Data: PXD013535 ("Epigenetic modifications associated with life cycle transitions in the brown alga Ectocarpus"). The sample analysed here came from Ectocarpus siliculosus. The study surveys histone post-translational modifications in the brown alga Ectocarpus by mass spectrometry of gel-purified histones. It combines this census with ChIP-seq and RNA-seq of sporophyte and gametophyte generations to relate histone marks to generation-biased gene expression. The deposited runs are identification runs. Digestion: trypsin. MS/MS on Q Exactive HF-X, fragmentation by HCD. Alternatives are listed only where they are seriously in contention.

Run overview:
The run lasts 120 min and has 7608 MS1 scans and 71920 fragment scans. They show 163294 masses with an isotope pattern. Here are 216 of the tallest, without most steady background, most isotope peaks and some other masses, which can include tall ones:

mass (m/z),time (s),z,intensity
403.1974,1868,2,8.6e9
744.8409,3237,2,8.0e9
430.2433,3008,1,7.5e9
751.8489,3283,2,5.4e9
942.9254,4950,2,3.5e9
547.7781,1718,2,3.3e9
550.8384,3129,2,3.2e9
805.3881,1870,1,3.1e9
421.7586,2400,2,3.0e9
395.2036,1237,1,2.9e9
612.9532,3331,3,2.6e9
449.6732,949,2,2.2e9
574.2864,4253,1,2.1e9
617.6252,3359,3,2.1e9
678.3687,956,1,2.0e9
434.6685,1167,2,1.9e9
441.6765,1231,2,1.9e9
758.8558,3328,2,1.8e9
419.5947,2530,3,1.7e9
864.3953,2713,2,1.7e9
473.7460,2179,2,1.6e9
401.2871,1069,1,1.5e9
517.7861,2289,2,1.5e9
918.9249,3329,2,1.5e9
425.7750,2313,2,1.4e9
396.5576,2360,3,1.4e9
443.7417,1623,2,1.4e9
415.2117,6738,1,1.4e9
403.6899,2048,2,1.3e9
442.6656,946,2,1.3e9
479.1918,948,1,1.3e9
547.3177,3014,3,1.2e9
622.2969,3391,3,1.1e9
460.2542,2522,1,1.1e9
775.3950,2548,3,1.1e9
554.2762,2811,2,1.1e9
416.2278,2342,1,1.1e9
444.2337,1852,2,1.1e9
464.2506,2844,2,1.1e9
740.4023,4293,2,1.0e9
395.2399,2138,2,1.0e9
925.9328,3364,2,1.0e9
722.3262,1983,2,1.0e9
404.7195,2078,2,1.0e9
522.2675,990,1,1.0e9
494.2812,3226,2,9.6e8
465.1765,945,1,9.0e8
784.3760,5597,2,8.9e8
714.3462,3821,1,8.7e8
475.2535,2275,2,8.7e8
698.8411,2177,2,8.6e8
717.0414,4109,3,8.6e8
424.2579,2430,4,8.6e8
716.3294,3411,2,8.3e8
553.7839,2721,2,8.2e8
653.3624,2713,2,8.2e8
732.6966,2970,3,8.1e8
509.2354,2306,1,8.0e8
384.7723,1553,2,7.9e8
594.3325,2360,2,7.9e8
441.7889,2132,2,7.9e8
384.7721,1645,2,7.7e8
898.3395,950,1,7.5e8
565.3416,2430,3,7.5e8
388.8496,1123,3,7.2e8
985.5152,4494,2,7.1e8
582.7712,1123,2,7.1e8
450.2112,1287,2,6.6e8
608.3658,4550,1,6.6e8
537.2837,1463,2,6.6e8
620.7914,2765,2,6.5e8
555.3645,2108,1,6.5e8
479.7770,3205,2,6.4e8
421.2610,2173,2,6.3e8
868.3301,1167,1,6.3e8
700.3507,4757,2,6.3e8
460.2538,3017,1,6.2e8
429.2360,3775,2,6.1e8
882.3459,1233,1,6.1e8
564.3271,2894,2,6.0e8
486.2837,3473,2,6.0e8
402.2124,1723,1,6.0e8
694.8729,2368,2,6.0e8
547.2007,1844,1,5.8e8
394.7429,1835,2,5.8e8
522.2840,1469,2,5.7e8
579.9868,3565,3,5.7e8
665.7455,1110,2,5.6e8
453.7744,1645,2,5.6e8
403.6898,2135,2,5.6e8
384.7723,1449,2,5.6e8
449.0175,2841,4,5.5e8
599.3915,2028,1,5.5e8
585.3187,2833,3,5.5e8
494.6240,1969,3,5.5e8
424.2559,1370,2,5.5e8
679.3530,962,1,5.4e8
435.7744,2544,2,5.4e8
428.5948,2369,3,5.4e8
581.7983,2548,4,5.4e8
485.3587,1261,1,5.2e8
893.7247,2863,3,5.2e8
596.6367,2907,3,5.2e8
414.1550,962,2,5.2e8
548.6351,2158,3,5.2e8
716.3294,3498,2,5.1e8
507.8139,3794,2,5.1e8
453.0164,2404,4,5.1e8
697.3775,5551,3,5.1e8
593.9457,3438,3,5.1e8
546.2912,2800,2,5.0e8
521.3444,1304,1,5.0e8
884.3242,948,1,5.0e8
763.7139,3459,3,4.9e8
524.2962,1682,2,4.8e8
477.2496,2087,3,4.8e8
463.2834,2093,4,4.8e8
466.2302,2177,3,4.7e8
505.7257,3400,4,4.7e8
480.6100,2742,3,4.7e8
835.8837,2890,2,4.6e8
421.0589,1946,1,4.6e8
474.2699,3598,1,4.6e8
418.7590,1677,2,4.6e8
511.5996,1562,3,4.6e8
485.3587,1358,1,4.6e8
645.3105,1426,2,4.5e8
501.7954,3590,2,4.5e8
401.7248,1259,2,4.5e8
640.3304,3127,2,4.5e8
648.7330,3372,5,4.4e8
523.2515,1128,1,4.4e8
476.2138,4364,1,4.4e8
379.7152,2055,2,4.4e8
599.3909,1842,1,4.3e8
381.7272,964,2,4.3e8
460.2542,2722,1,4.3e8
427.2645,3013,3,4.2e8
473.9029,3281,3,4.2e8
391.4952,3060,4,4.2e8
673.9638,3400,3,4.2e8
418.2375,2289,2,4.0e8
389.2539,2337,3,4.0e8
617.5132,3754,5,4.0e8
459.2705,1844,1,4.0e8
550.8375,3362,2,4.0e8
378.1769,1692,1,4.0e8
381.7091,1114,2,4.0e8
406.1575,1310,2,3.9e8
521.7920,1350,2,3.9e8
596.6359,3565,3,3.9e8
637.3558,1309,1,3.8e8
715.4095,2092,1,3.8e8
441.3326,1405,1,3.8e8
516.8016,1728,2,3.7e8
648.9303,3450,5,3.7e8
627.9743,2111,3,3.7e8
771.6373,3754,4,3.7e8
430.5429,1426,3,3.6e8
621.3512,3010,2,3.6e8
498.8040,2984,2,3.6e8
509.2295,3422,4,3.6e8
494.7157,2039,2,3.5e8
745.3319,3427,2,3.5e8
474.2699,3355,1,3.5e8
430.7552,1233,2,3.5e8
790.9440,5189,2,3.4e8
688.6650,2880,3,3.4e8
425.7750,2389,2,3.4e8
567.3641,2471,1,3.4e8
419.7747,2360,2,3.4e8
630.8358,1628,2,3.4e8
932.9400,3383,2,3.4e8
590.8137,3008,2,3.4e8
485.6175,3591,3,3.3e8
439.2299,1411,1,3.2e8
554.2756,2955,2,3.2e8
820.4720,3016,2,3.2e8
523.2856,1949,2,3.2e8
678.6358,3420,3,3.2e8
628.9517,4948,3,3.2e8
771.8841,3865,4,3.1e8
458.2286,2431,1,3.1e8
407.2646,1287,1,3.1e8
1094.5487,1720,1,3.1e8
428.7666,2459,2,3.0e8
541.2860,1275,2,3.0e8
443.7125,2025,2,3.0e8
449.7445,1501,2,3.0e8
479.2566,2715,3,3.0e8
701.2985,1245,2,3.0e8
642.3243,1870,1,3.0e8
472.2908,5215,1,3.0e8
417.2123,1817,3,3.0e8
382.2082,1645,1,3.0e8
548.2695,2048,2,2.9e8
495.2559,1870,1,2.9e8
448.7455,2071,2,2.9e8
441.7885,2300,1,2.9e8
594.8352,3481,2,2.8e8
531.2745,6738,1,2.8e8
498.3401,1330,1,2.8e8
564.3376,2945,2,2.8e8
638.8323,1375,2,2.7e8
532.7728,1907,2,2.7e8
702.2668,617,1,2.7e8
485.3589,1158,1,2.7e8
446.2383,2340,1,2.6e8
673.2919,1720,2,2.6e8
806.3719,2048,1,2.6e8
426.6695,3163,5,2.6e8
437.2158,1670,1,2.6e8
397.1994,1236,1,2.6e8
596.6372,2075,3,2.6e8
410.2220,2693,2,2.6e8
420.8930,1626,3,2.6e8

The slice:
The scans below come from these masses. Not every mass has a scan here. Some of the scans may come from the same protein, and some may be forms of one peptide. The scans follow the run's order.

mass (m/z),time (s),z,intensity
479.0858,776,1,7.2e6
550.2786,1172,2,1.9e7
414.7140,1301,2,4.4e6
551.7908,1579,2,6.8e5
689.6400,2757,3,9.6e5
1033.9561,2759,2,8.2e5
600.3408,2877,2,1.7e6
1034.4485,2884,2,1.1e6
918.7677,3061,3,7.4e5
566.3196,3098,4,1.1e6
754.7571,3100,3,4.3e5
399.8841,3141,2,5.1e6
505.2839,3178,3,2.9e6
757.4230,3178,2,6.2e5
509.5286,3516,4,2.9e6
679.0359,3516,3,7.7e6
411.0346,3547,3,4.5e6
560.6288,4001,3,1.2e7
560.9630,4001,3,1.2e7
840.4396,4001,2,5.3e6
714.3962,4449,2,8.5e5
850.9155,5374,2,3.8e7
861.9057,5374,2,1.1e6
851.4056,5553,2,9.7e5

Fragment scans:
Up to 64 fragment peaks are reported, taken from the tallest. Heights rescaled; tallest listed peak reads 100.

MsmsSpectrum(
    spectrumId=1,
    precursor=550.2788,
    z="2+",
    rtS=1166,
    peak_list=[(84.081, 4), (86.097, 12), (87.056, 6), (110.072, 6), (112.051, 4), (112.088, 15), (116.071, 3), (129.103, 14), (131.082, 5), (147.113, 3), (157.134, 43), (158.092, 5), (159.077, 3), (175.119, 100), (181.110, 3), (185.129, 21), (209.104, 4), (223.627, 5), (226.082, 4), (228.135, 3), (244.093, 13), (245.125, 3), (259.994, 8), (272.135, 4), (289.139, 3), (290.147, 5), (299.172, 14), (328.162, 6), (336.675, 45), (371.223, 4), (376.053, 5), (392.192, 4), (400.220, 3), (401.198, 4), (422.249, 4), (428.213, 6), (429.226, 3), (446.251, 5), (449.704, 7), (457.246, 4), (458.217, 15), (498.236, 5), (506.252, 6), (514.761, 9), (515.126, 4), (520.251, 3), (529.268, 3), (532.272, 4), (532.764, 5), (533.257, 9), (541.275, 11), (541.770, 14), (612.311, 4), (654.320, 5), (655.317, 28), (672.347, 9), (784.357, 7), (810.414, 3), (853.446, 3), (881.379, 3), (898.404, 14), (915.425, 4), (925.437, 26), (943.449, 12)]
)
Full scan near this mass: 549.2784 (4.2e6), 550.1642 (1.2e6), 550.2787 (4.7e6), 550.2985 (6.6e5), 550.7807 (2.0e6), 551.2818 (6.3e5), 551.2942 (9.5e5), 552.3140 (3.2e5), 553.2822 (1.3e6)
Annotation:
175.119: y(1) +R
290.147: y(2) +D
446.251: y(3) +R
672.347: y(5) +PE
336.675: y(5)^2
401.198: y(6)^2 +E
915.425: y(7) +N
458.217: y(7)^2
514.761: y(8)^2 +L
185.129: b(2) +AL
299.172: b(3) +N
428.213: b(4) +E
654.320: b(6) +PE
810.414: b(7) +R
925.437: b(8) +D
158.092: y(1)-NH3
272.135: y(2)-H2O
429.226: y(3)-NH3
655.317: y(5)-NH3
328.162: y(5)-NH3^2
784.357: y(6)-NH3
392.192: y(6)-H2O^2
898.404: y(7)-NH3
449.704: y(7)-NH3^2
506.252: y(8)-NH3^2
157.134: a(2)
400.220: a(4)
541.275: precursor-H2O^2
541.770: precursor-NH3^2
226.082: int. NE-H2O
228.135: int. LN
244.093: int. NE
498.236: int. PERD
86.097: imm. L/I
87.056: imm. N
112.088: imm. R-NH3
Leading candidate: ALNEPERDR
Assignment confidence: 99%

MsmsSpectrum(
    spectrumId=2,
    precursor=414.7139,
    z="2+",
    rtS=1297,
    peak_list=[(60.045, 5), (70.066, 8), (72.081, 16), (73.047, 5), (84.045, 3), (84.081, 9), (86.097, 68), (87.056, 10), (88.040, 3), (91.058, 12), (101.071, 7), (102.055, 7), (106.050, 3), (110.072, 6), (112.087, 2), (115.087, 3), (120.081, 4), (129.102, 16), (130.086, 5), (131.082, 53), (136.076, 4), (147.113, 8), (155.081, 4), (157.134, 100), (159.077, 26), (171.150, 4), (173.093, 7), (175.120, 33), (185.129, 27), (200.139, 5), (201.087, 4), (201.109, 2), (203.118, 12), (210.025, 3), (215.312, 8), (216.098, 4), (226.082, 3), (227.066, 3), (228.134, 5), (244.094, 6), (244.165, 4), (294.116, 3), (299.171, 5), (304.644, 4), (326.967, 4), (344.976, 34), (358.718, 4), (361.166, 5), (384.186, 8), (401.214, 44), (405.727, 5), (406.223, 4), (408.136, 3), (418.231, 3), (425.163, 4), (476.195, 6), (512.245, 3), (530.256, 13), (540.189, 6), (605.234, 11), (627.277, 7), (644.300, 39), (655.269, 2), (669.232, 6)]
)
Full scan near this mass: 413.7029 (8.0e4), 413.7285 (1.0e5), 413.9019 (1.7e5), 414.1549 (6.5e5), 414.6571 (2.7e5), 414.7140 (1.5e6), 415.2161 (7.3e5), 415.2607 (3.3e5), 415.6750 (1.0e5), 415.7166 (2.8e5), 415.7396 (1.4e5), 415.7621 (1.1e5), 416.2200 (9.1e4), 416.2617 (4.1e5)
Relative to scan 1, this peptide measures about 271.13 Da lighter. Recurring here: scan 1's b(2), b(3) and y(1). Shifted by that mass: that scan's y(5) to 401.214 (y(3) here), y(7) to 644.300 (y(5) here).
Annotation:
175.120: y(1) +R
401.214: y(3) +PE
530.256: y(4) +E
644.300: y(5) +N
185.129: b(2) +AL
299.171: b(3) +N
384.186: y(3)-NH3
512.245: y(4)-H2O
627.277: y(5)-NH3
157.134: a(2)
200.139: int. LN-CO
216.098: int. NE-CO
226.082: int. NE-H2O
228.134: int. LN
244.094: int. NE
70.066: imm. P
84.045: imm. E-H2O
86.097: imm. L/I
87.056: imm. N
102.055: imm. E
112.087: imm. R-NH3
Leading candidate: ALNEPER
Assignment confidence: 90%

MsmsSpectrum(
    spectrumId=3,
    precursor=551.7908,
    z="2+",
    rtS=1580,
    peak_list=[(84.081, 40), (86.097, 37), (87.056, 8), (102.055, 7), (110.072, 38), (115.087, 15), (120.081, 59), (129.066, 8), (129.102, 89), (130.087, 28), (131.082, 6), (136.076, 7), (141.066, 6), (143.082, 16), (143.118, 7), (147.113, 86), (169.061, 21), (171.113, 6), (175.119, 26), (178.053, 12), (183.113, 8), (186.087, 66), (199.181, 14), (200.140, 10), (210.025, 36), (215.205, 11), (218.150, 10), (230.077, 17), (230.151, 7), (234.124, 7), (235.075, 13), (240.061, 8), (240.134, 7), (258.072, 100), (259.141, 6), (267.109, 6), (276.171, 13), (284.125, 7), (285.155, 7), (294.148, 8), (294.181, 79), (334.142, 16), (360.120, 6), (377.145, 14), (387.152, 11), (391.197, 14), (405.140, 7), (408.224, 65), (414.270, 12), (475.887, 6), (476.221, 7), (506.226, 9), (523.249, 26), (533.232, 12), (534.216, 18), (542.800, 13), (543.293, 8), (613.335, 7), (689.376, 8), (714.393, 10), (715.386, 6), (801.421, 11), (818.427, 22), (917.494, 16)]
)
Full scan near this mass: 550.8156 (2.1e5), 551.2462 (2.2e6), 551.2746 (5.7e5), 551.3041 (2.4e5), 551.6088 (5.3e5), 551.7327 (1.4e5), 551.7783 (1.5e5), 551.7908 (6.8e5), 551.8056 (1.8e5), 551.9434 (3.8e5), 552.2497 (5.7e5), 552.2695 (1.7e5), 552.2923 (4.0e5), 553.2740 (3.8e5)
Annotation:
147.113: y(1) +K
218.150: y(2) +A
818.427: y(7)
917.494: y(8) +V
186.087: b(2) +GQ
285.155: b(3) +V
129.102: y(1)-H2O
130.087: y(1)-NH3
200.140: y(2)-H2O
414.270: y(4)-H2O
169.061: b(2)-NH3
387.152: int. EQE
84.081: imm. K-NH3
86.097: imm. L/I
102.055: imm. E
Leading candidate: GQVEQETLAK
Assignment confidence: 99%

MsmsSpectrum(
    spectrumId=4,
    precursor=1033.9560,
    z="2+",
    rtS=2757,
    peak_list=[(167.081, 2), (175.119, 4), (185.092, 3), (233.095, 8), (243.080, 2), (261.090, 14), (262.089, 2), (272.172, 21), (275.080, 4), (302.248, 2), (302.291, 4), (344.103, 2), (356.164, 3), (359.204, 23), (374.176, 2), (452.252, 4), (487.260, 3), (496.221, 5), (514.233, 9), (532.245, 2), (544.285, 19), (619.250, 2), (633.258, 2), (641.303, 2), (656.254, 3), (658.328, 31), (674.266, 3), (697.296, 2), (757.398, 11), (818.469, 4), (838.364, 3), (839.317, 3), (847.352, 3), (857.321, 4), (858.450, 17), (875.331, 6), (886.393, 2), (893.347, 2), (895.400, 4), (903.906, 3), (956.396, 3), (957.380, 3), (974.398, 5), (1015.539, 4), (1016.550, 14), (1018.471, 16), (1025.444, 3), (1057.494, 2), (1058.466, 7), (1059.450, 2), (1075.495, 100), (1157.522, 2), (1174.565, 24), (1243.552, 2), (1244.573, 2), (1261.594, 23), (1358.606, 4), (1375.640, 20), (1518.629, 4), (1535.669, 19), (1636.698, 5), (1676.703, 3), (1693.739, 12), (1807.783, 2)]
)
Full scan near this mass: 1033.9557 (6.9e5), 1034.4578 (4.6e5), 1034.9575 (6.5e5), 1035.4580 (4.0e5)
Annotation:
175.119: y(1) +R
272.172: y(2) +P
359.204: y(3) +S
487.260: y(4) +Q
544.285: y(5) +G
658.328: y(6) +N
757.398: y(7) +V
858.450: y(8) +T
1018.471: y(9) +C[Carbamidomethyl]
1075.495: y(10) +G
1174.565: y(11) +V
1261.594: y(12) +S
1375.640: y(13) +N
1535.669: y(14) +C[Carbamidomethyl]
1636.698: y(15) +T
1693.739: y(16) +G
903.906: y(17)^2 +L
261.090: b(2) +EM
374.176: b(3) +L
532.245: b(5) +GT
893.347: b(8) +C[Carbamidomethyl]NS
641.303: y(6)-NH3
1057.494: y(10)-H2O
1058.466: y(10)-NH3
1244.573: y(12)-NH3
1358.606: y(13)-NH3
1518.629: y(14)-NH3
1676.703: y(16)-NH3
838.364: y(16)-H2O^2
895.400: y(17)-NH3^2
243.080: b(2)-H2O
356.164: b(3)-H2O
514.233: b(5)-H2O
674.266: b(6)-H2O
875.331: b(8)-H2O
974.398: b(9)-H2O
233.095: a(2)
1025.444: precursor-NH3^2
167.081: int. SP-H2O
185.092: int. SP
275.080: int. C[Carbamidomethyl]N
Leading candidate: EMLGTC[Carbamidomethyl]NSVGC[Carbamidomethyl]TVNGQSPR
Assignment confidence: 99%

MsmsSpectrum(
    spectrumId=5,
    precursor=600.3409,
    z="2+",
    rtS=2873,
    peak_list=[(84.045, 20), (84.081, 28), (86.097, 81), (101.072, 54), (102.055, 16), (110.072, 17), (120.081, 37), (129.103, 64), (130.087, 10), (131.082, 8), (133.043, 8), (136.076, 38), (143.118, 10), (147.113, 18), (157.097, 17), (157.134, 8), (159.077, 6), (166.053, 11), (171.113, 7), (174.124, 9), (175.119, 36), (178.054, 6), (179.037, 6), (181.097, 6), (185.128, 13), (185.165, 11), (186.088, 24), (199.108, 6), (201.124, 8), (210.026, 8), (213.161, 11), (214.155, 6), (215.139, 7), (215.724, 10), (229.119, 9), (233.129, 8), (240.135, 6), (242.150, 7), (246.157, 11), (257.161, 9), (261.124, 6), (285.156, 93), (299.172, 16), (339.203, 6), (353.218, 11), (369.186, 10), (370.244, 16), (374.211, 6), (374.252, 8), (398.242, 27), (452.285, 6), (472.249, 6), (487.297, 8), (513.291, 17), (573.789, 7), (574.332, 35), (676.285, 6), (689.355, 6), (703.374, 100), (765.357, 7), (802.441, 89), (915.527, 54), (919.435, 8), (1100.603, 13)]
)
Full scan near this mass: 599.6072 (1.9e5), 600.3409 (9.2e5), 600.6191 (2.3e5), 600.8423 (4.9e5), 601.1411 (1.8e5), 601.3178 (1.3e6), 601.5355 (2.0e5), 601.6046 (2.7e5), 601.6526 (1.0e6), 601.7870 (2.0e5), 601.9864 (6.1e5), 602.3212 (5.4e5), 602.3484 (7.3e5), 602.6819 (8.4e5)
Annotation:
175.119: y(1) +R
246.157: y(2) +A
374.211: y(3) +Q
487.297: y(4) +L
574.332: y(5) +S
703.374: y(6) +E
802.441: y(7) +V
915.527: y(8) +L
1100.603: y(10) +GQ
157.097: b(2) +VG
285.156: b(3) +Q
398.242: b(4) +L
513.291: y(9)-H2O^2
129.103: a(2)
257.161: a(3)
370.244: a(4)
185.165: int. LV-CO
186.088: int. GQ
201.124: int. SL
213.161: int. LV
214.155: int. QL-CO
229.119: int. VE
242.150: int. QL
299.172: int. GQL
84.045: imm. E-H2O
86.097: imm. L/I
101.072: imm. Q
102.055: imm. E
Leading candidate: VGQLVESLQAR
Assignment confidence: 99%

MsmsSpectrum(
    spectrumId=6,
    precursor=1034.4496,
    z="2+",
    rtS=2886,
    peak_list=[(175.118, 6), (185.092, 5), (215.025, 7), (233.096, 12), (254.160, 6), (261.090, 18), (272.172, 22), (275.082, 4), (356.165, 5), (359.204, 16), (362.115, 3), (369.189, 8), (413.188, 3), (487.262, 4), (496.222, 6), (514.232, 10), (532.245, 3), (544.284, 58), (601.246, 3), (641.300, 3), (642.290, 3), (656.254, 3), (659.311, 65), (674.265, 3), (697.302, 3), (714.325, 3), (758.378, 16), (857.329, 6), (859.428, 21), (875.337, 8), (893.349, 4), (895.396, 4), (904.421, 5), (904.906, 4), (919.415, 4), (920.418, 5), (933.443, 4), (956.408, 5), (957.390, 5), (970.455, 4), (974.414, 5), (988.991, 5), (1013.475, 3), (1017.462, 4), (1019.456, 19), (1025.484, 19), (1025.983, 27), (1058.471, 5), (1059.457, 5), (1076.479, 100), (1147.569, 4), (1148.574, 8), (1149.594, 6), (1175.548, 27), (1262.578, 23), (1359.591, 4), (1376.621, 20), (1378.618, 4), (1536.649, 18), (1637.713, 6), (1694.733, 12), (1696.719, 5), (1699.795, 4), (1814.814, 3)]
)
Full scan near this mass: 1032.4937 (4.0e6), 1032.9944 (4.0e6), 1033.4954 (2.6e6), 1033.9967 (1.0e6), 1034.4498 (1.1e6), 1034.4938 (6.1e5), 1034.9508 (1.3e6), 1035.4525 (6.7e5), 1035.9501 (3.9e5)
Relative to scan 4, the neutral mass is about 0.99 Da heavier. Recurring here: that scan's b(2), b(5), b(8), y(1), y(2), y(3), y(4) and y(5). Moved by the same mass: that scan's y(6) to 659.311, y(7) to 758.378, y(8) to 859.428, y(9) to 1019.456, y(10) to 1076.479.
Annotation:
175.118: y(1) +R
272.172: y(2) +P
359.204: y(3) +S
487.262: y(4) +Q
544.284: y(5) +G
659.311: y(6) +N[Deamidated]
758.378: y(7) +V
859.428: y(8) +T
1019.456: y(9) +C[Carbamidomethyl]
1076.479: y(10) +G
1175.548: y(11) +V
1262.578: y(12) +S
1376.621: y(13) +N
1536.649: y(14) +C[Carbamidomethyl]
1637.713: y(15) +T
1694.733: y(16) +G
261.090: b(2) +EM
532.245: b(5) +LGT
893.349: b(8) +C[Carbamidomethyl]NS
254.160: y(2)-H2O
641.300: y(6)-H2O
642.290: y(6)-NH3
1058.471: y(10)-H2O
1059.457: y(10)-NH3
1359.591: y(13)-NH3
895.396: y(17)-H2O^2
356.165: b(3)-H2O
413.188: b(4)-H2O
514.232: b(5)-H2O
674.265: b(6)-H2O
875.337: b(8)-H2O
974.414: b(9)-H2O
233.096: a(2)
185.092: int. SP
275.082: int. C[Carbamidomethyl]N
362.115: int. C[Carbamidomethyl]NS
Leading candidate: EMLGTC[Carbamidomethyl]NSVGC[Carbamidomethyl]TVN[Deamidated]GQSPR
Assignment confidence: 99%

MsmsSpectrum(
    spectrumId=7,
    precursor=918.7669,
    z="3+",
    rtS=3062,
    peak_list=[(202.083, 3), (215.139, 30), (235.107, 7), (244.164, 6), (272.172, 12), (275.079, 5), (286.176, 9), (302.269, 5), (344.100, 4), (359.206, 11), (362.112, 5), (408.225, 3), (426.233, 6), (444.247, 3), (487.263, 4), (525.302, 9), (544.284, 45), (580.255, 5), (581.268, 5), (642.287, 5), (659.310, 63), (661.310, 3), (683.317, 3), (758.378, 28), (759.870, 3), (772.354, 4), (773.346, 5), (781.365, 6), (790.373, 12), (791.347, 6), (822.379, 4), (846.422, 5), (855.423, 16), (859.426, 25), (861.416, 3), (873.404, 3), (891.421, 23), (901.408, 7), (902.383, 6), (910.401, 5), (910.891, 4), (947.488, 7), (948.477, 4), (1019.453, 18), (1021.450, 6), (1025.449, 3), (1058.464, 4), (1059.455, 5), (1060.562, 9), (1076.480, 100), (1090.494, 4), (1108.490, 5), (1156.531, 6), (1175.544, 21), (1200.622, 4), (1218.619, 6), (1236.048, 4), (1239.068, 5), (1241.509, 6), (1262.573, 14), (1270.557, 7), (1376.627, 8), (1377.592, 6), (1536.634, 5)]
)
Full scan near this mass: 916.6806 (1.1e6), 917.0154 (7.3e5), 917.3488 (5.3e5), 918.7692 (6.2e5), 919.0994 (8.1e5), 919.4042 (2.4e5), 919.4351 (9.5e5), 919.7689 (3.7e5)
Relative to scan 6, this peptide measures about 686.39 Da heavier. Shared peaks include that scan's y(7), y(8), y(9), y(10), y(11), y(12), y(13) and y(14). Shifted by that mass: that scan's b(2) to 947.488 (b(9) here), b(5) to 1218.619 (b(12) here).
Annotation:
272.172: y(2) +PR
359.206: y(3) +S
487.263: y(4) +Q
544.284: y(5) +G
659.310: y(6) +N[Deamidated]
758.378: y(7) +V
859.426: y(8) +T
1019.453: y(9) +C[Carbamidomethyl]
1076.480: y(10) +G
1175.544: y(11) +V
1262.573: y(12) +S
1376.627: y(13) +N
1536.634: y(14) +C[Carbamidomethyl]
1270.557: y(24)^2
215.139: b(2) +TL
286.176: b(3) +A
444.247: b(5) +GT
947.488: b(9)
1060.562: b(10) +L
1218.619: b(12) +GT
790.373: b(15)^2 +C[Carbamidomethyl]NS
642.287: y(6)-NH3
1058.464: y(10)-H2O
1059.455: y(10)-NH3
426.233: b(5)-H2O
525.302: b(6)-H2O
1200.622: b(12)-H2O
781.365: b(15)-H2O^2
202.083: int. NS
275.079: int. C[Carbamidomethyl]N
344.100: int. C[Carbamidomethyl]NS-H2O
362.112: int. C[Carbamidomethyl]NS
Leading candidate: TLAGTVKEM[Oxidation]LGTC[Carbamidomethyl]NSVGC[Carbamidomethyl]TVN[Deamidated]GQSPR
Assignment confidence: 99%

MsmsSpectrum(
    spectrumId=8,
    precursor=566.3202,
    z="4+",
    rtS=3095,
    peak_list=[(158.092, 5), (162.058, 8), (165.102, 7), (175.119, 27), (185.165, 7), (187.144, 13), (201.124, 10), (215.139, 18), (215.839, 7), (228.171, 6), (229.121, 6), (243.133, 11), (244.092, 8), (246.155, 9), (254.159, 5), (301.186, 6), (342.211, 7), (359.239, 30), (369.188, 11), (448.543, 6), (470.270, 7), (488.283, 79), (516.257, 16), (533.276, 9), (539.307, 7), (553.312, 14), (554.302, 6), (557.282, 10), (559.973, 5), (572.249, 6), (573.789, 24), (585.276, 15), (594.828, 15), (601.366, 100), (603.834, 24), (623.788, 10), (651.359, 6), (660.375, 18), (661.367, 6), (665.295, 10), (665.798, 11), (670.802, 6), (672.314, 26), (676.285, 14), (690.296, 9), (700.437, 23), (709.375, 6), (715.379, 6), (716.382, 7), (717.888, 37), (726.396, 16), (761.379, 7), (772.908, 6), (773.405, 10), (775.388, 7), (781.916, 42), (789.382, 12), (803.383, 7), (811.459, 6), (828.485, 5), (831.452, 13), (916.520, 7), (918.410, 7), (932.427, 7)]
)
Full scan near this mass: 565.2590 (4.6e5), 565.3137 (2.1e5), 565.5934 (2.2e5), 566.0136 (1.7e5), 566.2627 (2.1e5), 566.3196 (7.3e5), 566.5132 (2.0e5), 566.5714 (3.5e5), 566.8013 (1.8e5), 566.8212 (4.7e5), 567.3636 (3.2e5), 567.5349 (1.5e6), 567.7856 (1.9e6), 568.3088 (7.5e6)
Annotation:
175.119: y(1) +R
246.155: y(2) +A
359.239: y(3) +I
488.283: y(4) +E
601.366: y(5) +I
301.186: y(5)^2
700.437: y(6) +V
828.485: y(7) +Q
228.171: b(2) +VK
342.211: b(3) +N
553.312: b(10)^2
603.834: b(11)^2 +T
660.375: b(12)^2 +L
717.888: b(13)^2 +D
781.916: b(14)^2 +Q
831.452: b(15)^2 +V
158.092: y(1)-NH3
470.270: y(4)-H2O
811.459: y(7)-NH3
594.828: b(11)-H2O^2
709.375: b(13)-NH3^2
772.908: b(14)-H2O^2
773.405: b(14)-NH3^2
187.144: int. TL-CO
201.124: int. VT
215.139: int. TL
243.133: int. IE
244.092: int. DQ
Leading candidate: VKNIKHDGNVTLDQVIEIAR
Assignment confidence: 99%

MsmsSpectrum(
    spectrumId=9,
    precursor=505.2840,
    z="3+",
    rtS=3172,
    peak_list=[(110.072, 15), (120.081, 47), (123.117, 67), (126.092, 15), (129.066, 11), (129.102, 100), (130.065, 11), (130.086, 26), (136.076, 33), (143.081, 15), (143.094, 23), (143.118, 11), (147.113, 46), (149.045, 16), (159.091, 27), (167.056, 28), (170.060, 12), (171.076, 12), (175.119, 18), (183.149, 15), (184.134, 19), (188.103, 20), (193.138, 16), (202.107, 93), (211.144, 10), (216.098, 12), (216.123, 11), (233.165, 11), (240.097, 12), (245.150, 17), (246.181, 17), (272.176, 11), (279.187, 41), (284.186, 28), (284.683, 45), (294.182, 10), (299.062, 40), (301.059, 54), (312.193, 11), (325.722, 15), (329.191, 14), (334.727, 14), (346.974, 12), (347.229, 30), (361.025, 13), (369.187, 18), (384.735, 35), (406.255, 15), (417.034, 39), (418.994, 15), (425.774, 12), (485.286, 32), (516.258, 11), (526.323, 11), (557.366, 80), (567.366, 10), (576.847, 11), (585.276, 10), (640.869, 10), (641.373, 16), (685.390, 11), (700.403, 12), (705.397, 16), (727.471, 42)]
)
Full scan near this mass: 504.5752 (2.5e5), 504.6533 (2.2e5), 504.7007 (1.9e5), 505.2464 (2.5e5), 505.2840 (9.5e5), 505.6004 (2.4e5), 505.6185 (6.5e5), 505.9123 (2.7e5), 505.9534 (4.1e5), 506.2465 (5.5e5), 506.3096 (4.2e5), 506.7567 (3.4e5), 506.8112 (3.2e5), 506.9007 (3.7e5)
Annotation:
147.113: y(1) +K
246.181: y(2) +V
347.229: y(3) +T
557.366: y(5) +PI
279.187: y(5)^2
727.471: y(7) +GL
700.403: y(12)^2
216.098: b(2) +NT
129.102: y(1)-H2O
130.086: y(1)-NH3
576.847: y(10)-H2O^2
640.869: y(11)-H2O^2
188.103: a(2)
294.182: int. PIT-H2O
312.193: int. PIT
485.286: int. WKGL
159.091: imm. W
Leading candidate: NTQEWKGLPITVK
Assignment confidence: 99%

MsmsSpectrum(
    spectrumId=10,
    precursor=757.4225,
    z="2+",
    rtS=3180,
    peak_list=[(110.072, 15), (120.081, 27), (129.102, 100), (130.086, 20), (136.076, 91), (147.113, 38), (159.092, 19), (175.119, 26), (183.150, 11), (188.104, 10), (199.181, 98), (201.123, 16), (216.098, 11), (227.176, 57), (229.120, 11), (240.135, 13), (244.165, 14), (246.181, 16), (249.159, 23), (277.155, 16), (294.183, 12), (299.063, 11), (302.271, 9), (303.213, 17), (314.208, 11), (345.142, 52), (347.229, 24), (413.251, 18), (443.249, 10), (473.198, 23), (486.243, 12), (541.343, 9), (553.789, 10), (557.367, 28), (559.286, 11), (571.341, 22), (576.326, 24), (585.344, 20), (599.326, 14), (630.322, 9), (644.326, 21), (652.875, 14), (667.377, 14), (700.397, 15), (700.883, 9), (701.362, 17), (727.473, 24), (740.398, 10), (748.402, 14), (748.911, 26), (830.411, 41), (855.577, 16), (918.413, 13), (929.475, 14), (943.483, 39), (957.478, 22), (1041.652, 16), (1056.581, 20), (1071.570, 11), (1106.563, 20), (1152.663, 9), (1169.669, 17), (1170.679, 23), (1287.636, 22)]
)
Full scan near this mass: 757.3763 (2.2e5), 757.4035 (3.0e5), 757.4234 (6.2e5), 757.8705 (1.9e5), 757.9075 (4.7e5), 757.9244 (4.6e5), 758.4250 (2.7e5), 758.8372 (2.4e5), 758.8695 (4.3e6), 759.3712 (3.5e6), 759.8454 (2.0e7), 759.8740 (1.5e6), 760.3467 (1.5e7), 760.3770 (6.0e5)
The same neutral mass as scan 9, at another charge and at about the same time. Recurring here: that scan's b(2), y(1), y(2), y(3), y(5), y(7) and y(12)^2.
Annotation:
147.113: y(1) +K
246.181: y(2) +V
347.229: y(3) +T
557.367: y(5) +PI
727.473: y(7) +GL
855.577: y(8) +K
1041.652: y(9) +W
1170.679: y(10) +E
700.397: y(12)^2 +TQ
216.098: b(2) +NT
473.198: b(4) +QE
957.478: b(8)
129.102: y(1)-H2O
130.086: y(1)-NH3
1152.663: y(10)-H2O
188.104: a(2)
748.911: precursor-NH3^2
159.092: imm. W
Leading candidate: NTQEWKGLPITVK
Assignment confidence: 99%
Probable co-eluting peptide: ILSEKWGGGKIYY/2 at m/z 757.41, with b(2) 227.176, b(3) 314.208, y(2) 345.142, b(4) 443.249, b(5) 571.341, b(10) 1056.581, y(9) 1071.570, b(11) 1169.669, y(11) 1287.636

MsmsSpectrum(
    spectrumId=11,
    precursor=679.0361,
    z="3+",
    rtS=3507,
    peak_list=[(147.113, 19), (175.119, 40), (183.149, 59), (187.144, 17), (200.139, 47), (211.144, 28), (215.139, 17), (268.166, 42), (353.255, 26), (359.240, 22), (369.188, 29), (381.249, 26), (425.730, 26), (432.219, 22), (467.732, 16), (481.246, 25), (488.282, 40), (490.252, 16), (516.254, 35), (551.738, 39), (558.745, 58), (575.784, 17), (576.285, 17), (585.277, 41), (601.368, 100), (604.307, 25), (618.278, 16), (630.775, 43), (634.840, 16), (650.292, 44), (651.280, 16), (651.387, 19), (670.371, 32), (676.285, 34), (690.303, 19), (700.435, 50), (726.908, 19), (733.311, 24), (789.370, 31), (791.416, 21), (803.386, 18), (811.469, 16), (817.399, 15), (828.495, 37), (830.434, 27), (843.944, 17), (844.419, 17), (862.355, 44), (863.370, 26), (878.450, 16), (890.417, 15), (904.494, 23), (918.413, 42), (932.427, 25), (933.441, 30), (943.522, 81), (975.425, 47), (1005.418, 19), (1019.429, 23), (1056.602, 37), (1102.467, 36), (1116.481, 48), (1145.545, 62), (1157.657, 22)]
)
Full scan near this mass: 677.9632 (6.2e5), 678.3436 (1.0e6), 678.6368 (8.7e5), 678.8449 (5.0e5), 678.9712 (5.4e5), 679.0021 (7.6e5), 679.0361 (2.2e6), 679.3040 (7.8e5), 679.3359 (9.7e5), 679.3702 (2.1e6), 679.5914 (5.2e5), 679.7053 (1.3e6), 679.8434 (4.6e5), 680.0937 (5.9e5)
Compared with scan 8, the neutral mass is about 227.17 Da lighter. Shared peaks include scan 8's y(1), y(3), y(4), y(5), y(6) and y(7). Shifted by that mass, divided by the ion's charge: that scan's b(11)^2 to 490.252 (b(9)^2 here), b(13)^2 to 604.307 (b(11)^2 here).
Annotation:
175.119: y(1) +R
359.240: y(3) +IA
488.282: y(4) +E
601.368: y(5) +I
700.435: y(6) +V
828.495: y(7) +Q
943.522: y(8) +D
1056.602: y(9) +L
1157.657: y(10) +T
904.494: y(16)^2
878.450: b(8)
490.252: b(9)^2 +T
604.307: b(11)^2 +LD
811.469: y(7)-NH3
481.246: b(9)-H2O^2
200.139: a(2)
Leading candidate: NIKHDGNVTLDQVIEIAR
Assignment confidence: 99%

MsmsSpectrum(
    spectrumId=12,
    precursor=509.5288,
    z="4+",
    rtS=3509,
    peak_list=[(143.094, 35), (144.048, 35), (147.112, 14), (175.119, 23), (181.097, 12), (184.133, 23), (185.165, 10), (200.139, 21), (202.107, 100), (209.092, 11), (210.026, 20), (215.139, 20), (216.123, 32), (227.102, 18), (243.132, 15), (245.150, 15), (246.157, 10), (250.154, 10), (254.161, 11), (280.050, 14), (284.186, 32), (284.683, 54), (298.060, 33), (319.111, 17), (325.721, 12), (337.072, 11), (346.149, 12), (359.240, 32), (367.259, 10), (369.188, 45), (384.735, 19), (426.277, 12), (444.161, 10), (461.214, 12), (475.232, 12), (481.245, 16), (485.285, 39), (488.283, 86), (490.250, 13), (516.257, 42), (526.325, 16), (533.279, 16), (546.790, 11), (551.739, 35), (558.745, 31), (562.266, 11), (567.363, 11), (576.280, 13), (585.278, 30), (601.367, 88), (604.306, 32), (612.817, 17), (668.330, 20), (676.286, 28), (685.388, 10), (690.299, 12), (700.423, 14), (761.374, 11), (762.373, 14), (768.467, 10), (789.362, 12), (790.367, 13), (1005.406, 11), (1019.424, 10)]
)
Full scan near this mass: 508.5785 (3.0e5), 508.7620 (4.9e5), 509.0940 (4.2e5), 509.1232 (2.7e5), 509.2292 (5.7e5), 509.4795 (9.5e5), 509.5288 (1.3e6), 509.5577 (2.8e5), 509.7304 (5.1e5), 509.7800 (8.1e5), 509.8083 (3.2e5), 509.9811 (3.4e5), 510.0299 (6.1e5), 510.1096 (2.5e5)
The same neutral mass as scan 11, at another charge and at about the same time. Recurring here: scan 11's b(9)^2, b(11)^2, y(1), y(3), y(4) and y(5).
Annotation:
175.119: y(1) +R
246.157: y(2) +A
359.240: y(3) +I
488.283: y(4) +E
601.367: y(5) +I
490.250: b(9)^2
546.790: b(10)^2 +L
604.306: b(11)^2 +D
668.330: b(12)^2 +Q
761.374: b(7)-H2O
481.245: b(9)-H2O^2
200.139: a(2)
Leading candidate: NIKHDGNVTLDQVIEIAR
Assignment confidence: 99%

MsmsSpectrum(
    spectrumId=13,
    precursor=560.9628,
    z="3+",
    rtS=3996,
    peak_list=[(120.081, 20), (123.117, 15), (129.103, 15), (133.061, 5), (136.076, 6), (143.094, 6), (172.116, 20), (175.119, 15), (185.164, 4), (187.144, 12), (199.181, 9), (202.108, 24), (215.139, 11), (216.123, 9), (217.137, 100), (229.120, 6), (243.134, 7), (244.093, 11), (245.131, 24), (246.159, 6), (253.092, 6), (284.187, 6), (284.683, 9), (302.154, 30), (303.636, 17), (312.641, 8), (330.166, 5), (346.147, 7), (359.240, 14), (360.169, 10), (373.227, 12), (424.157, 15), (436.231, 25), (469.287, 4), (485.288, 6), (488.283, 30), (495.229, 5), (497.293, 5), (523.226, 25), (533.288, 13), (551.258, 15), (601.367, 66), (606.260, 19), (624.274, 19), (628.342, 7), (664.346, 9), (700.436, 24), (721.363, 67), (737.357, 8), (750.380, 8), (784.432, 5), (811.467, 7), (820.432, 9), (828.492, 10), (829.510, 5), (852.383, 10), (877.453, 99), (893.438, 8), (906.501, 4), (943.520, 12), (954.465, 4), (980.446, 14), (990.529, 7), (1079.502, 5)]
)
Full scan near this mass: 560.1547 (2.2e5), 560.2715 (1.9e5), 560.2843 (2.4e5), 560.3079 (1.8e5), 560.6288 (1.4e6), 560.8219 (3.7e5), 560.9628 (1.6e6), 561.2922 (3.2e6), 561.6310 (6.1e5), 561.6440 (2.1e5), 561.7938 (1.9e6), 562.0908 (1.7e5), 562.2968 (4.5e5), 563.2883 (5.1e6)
Annotation:
175.119: y(1) +R
246.159: y(2) +A
359.240: y(3) +I
488.283: y(4) +E
601.367: y(5) +I
700.436: y(6) +V
828.492: y(7) +Q
943.520: y(8) +D
253.092: b(2) +HD
424.157: b(4) +GN
523.226: b(5) +V
624.274: b(6) +T
312.641: b(6)^2
737.357: b(7) +L
852.383: b(8) +D
980.446: b(9) +Q
1079.502: b(10) +V
811.467: y(7)-NH3
606.260: b(6)-H2O
303.636: b(6)-H2O^2
495.229: a(5)
330.166: int. TLD
Leading candidate: HDGNVTLDQVIEIAR via the M+1 peak
Assignment confidence: 99%

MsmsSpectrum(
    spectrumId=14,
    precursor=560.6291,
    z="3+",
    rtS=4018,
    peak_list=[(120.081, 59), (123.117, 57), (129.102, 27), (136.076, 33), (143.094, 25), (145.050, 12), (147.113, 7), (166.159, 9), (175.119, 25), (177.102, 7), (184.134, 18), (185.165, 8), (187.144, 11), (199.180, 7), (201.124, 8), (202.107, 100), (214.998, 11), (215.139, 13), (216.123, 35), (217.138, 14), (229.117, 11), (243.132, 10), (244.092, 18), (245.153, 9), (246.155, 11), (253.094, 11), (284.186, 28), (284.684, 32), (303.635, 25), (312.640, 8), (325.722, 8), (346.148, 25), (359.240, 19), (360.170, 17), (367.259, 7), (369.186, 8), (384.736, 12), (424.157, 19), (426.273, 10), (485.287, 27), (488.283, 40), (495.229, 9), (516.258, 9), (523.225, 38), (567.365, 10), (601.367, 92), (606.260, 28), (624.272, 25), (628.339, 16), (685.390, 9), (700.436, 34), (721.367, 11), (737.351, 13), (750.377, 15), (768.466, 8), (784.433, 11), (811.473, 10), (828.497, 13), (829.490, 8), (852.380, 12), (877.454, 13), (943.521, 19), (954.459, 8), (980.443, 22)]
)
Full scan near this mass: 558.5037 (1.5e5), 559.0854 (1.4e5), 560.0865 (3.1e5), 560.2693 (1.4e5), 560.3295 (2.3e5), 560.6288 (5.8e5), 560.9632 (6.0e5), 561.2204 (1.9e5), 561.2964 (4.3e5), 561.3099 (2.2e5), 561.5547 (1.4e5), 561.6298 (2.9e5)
Relative to scan 12, this peptide measures about 355.22 Da lighter. The peaks in common include that scan's y(1), y(2), y(3), y(4) and y(5). Moved by the same mass, divided by the ion's charge: scan 12's b(9)^2 to 312.640 (b(6)^2 here), b(10)^2 to 369.186 (b(7)^2 here).
Annotation:
175.119: y(1) +R
246.155: y(2) +A
359.240: y(3) +I
488.283: y(4) +E
601.367: y(5) +I
700.436: y(6) +V
828.497: y(7) +Q
943.521: y(8) +D
253.094: b(2) +HD
424.157: b(4) +GN
523.225: b(5) +V
624.272: b(6) +T
312.640: b(6)^2
737.351: b(7) +L
369.186: b(7)^2
852.380: b(8) +D
980.443: b(9) +Q
811.473: y(7)-NH3
606.260: b(6)-H2O
303.635: b(6)-H2O^2
495.229: a(5)
Leading candidate: HDGNVTLDQVIEIAR
Assignment confidence: 99%

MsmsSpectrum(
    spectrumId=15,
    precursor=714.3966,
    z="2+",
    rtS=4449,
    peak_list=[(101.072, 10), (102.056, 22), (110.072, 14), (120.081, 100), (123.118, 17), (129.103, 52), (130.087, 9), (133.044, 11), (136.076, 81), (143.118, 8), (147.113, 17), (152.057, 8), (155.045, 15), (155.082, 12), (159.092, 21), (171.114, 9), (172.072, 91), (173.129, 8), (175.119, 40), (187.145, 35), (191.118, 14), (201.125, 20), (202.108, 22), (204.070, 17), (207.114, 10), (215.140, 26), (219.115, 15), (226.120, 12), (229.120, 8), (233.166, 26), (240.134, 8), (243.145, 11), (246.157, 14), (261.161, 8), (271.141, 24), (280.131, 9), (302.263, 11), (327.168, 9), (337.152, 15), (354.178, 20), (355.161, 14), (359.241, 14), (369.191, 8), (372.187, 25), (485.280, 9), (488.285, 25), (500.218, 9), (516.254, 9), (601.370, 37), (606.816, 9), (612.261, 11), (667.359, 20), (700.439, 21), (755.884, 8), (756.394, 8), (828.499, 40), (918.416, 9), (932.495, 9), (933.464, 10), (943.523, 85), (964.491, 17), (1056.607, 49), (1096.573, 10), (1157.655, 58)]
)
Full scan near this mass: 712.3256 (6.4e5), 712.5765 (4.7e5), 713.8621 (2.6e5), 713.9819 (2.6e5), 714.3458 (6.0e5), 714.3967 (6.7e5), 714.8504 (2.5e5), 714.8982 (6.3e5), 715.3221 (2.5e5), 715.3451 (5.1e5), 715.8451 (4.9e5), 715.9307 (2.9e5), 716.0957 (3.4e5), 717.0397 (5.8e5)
Compared with scan 14, the neutral mass is about 252.09 Da lighter. Shared peaks include that scan's y(1), y(2), y(3), y(4), y(5), y(6), y(7) and y(8). Moved by the same mass: scan 14's b(4) to 172.072 (b(2) here), b(5) to 271.141 (b(3) here), b(6) to 372.187 (b(4) here).
Annotation:
175.119: y(1) +R
246.157: y(2) +A
359.241: y(3) +I
488.285: y(4) +E
601.370: y(5) +I
700.439: y(6) +V
828.499: y(7) +Q
943.523: y(8) +D
1056.607: y(9) +L
1157.655: y(10) +T
172.072: b(2) +GN
271.141: b(3) +V
372.187: b(4) +T
155.045: b(2)-NH3
354.178: b(4)-H2O
355.161: b(4)-NH3
243.145: a(3)
173.129: int. VT-CO
187.145: int. TL-CO
201.125: int. VT
215.140: int. TL
229.120: int. LD
101.072: imm. Q
102.056: imm. E
Leading candidate: GNVTLDQVIEIAR
Assignment confidence: 99%

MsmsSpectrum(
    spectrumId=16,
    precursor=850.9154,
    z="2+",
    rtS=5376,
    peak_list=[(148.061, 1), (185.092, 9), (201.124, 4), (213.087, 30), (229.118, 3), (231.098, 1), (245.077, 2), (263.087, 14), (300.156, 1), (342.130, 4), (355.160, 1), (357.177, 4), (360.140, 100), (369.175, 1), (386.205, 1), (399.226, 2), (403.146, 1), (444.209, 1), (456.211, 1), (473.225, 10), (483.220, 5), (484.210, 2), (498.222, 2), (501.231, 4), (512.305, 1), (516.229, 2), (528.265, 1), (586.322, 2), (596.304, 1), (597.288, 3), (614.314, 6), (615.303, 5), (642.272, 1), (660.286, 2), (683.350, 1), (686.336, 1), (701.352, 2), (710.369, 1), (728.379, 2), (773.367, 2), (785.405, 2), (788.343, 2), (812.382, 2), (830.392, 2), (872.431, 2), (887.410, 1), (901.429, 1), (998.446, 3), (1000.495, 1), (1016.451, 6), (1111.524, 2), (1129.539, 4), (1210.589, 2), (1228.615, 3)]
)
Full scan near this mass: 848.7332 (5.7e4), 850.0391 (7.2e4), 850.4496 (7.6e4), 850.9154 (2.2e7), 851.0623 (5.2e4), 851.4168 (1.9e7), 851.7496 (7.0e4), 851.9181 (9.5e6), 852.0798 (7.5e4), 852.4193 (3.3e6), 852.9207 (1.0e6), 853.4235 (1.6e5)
Annotation:
148.061: y(1) +E
263.087: y(2) +D
360.140: y(3) +P
473.225: y(4) +I
1000.495: y(9)
229.118: b(2) +DI
357.177: b(3) +Q
444.209: b(4) +S
501.231: b(5) +G
614.314: b(6) +I
701.352: b(7) +S
830.392: b(8) +E
887.410: b(9) +G
1016.451: b(10) +E
1129.539: b(11) +I
1228.615: b(12) +V
245.077: y(2)-H2O
342.130: y(3)-H2O
483.220: b(5)-H2O
484.210: b(5)-NH3
596.304: b(6)-H2O
597.288: b(6)-NH3
812.382: b(8)-H2O
998.446: b(10)-H2O
1111.524: b(11)-H2O
1210.589: b(12)-H2O
201.124: a(2)
586.322: a(6)
185.092: int. PD-CO
213.087: int. PD
300.156: int. GEI
386.205: int. IQSG
399.226: int. GEIV
403.146: int. SEGE
Leading candidate: DIQSGISEGEIVIPDE
Assignment confidence: 99%

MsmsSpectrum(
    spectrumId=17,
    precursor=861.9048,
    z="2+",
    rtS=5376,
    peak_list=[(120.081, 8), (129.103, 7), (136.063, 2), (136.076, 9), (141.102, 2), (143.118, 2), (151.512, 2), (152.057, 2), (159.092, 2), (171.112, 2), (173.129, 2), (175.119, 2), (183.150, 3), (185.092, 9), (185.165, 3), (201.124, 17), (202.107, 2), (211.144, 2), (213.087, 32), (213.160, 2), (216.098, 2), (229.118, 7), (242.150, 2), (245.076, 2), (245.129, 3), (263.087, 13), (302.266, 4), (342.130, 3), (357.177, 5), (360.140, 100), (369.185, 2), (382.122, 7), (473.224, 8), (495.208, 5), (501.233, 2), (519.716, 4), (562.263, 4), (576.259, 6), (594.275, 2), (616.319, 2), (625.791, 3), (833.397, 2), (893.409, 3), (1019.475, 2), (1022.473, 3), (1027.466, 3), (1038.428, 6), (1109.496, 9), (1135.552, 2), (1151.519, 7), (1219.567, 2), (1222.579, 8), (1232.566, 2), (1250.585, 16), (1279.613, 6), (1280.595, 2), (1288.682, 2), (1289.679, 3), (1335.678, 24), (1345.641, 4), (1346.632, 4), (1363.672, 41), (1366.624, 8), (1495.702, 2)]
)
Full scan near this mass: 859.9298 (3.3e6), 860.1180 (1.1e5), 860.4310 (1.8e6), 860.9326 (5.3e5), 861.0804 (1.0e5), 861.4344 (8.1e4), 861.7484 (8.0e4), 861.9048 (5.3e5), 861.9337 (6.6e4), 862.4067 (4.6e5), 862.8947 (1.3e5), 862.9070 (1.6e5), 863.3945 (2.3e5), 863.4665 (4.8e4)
Relative to scan 16, the neutral mass is about 21.98 Da heavier. Recurring here: that scan's b(2), b(3), b(5), y(2), y(3) and y(4). Moved by the same mass: scan 16's b(10) to 1038.428, b(11) to 1151.519, b(12) to 1250.585, y(9) to 1022.473.
Annotation:
263.087: y(2) +DE
360.140: y(3) +P
473.224: y(4) +I
1022.473: y(9)
1109.496: y(10) +S
1222.579: y(11) +I
1279.613: y(12) +G
1366.624: y(13) +S
229.118: b(2) +DI
357.177: b(3) +Q
501.233: b(5) +SG
1038.428: b(10)
1151.519: b(11) +I
1250.585: b(12) +V
1363.672: b(13) +I
245.076: y(2)-H2O
342.130: y(3)-H2O
1232.566: b(12)-H2O
1346.632: b(13)-NH3
201.124: a(2)
1335.678: a(13)
143.118: int. GI-CO
171.112: int. GI
183.150: int. IP-CO
185.092: int. PD-CO
185.165: int. IV-CO
211.144: int. IP
213.087: int. PD
213.160: int. IV
216.098: int. QS
242.150: int. IQ
Leading candidate: DIQSGISEGEIVIPDE and a sodium ion in place of a proton (+21.982 Da), position not fixed by the fragments
Assignment confidence: 90%

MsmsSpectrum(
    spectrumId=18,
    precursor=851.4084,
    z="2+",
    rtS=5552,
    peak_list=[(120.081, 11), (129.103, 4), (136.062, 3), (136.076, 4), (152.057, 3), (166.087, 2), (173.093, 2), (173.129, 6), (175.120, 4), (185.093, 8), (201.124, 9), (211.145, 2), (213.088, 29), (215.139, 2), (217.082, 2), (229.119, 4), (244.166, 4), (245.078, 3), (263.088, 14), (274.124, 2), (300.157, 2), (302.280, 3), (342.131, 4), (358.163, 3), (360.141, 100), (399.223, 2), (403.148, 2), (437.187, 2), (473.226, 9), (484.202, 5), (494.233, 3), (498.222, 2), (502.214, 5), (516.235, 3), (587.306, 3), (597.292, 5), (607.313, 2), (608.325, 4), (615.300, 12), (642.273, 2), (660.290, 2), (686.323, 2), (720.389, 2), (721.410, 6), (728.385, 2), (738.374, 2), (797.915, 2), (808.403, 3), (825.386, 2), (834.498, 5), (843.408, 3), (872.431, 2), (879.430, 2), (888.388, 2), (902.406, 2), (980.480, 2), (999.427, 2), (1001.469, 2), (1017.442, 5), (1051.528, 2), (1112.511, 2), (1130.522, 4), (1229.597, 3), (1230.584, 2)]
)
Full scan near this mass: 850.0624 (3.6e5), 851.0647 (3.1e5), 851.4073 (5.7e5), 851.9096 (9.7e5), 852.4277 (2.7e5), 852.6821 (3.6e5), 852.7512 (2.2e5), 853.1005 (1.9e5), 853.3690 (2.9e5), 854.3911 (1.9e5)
Against scan 16, the neutral mass is about 0.99 Da heavier. Shared peaks include that scan's b(2), y(2), y(3) and y(4). Shifted by that mass: that scan's b(3) to 358.163, b(5) to 502.214, b(6) to 615.300, b(9) to 888.388, b(10) to 1017.442.
Annotation:
263.088: y(2) +DE
360.141: y(3) +P
473.226: y(4) +I
229.119: b(2) +DI
358.163: b(3) +Q[Deamidated]
502.214: b(5) +SG
615.300: b(6) +I
888.388: b(9) +SEG
1017.442: b(10) +E
1130.522: b(11) +I
1229.597: b(12) +V
245.078: y(2)-H2O
342.131: y(3)-H2O
484.202: b(5)-H2O
597.292: b(6)-H2O
999.427: b(10)-H2O
1112.511: b(11)-H2O
201.124: a(2)
587.306: a(6)
185.093: int. PD-CO
211.145: int. IP
213.088: int. PD
217.082: int. Q[Deamidated]S
300.157: int. GEI
399.223: int. GEIV
403.148: int. SEGE
Leading candidate: DIQ[Deamidated]SGISEGEIVIPDE
Assignment confidence: 99%

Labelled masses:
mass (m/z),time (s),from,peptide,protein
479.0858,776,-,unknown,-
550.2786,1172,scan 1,ALNEPERDR,60S ribosomal protein L12 (D7FPM0)
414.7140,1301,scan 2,ALNEPER,60S ribosomal protein L12 (D7FPM0)
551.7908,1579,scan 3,GQVEQETLAK,SEC31
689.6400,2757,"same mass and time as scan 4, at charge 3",EMLGTC[Carbamidomethyl]NSVGC[Carbamidomethyl]TVNGQSPR,60S ribosomal protein L12 (D7FPM0)
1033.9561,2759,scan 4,EMLGTC[Carbamidomethyl]NSVGC[Carbamidomethyl]TVNGQSPR,60S ribosomal protein L12 (D7FPM0)
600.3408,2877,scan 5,VGQLVESLQAR,SEC31
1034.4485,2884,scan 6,EMLGTC[Carbamidomethyl]NSVGC[Carbamidomethyl]TVN[Deamidated]GQSPR,60S ribosomal protein L12 (D7FPM0)
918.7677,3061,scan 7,TLAGTVKEM[Oxidation]LGTC[Carbamidomethyl]NSVGC[Carbamidomethyl]TVN[Deamidated]GQSPR,60S ribosomal protein L12 (D7FPM0)
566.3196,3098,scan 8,VKNIKHDGNVTLDQVIEIAR,60S ribosomal protein L12 (D7FPM0)
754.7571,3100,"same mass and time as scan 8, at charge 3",VKNIKHDGNVTLDQVIEIAR,60S ribosomal protein L12 (D7FPM0)
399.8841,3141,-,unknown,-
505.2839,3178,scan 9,NTQEWKGLPITVK,60S ribosomal protein L12 (D7FPM0)
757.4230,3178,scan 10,NTQEWKGLPITVK,60S ribosomal protein L12 (D7FPM0)
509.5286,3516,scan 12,NIKHDGNVTLDQVIEIAR,60S ribosomal protein L12 (D7FPM0)
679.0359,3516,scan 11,NIKHDGNVTLDQVIEIAR,60S ribosomal protein L12 (D7FPM0)
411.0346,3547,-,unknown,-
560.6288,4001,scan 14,HDGNVTLDQVIEIAR,60S ribosomal protein L12 (D7FPM0)
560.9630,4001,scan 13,HDGNVTLDQVIEIAR via the M+1 peak,60S ribosomal protein L12 (D7FPM0)
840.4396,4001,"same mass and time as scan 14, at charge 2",HDGNVTLDQVIEIAR,60S ribosomal protein L12 (D7FPM0)
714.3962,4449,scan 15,GNVTLDQVIEIAR,60S ribosomal protein L12 (D7FPM0)
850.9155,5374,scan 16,DIQSGISEGEIVIPDE,60S ribosomal protein L12 (D7FPM0)
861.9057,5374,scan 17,DIQSGISEGEIVIPDE with a sodium ion in place of a proton (+21.982 Da) (unlocalised),60S ribosomal protein L12 (D7FPM0)
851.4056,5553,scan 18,DIQ[Deamidated]SGISEGEIVIPDE,60S ribosomal protein L12 (D7FPM0)

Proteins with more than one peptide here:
- Scans 1, 2, 4, 6, 7, 8, 9, 10, 11, 12, 13, 14, 15, 16, 17 and 18: 10 peptides of 60S ribosomal protein L12 (Esi_0194_0014, D7FPM0). These scans cover residues 49-61, 84-92, 95-114 and 124-165 of its 165 residues.
- Scans 3 and 5: 2 peptides of Vesicle coat complex COPII, subunit SEC31 (SEC31, D8LBR5). These scans cover residues 883-903 of its 942 residues.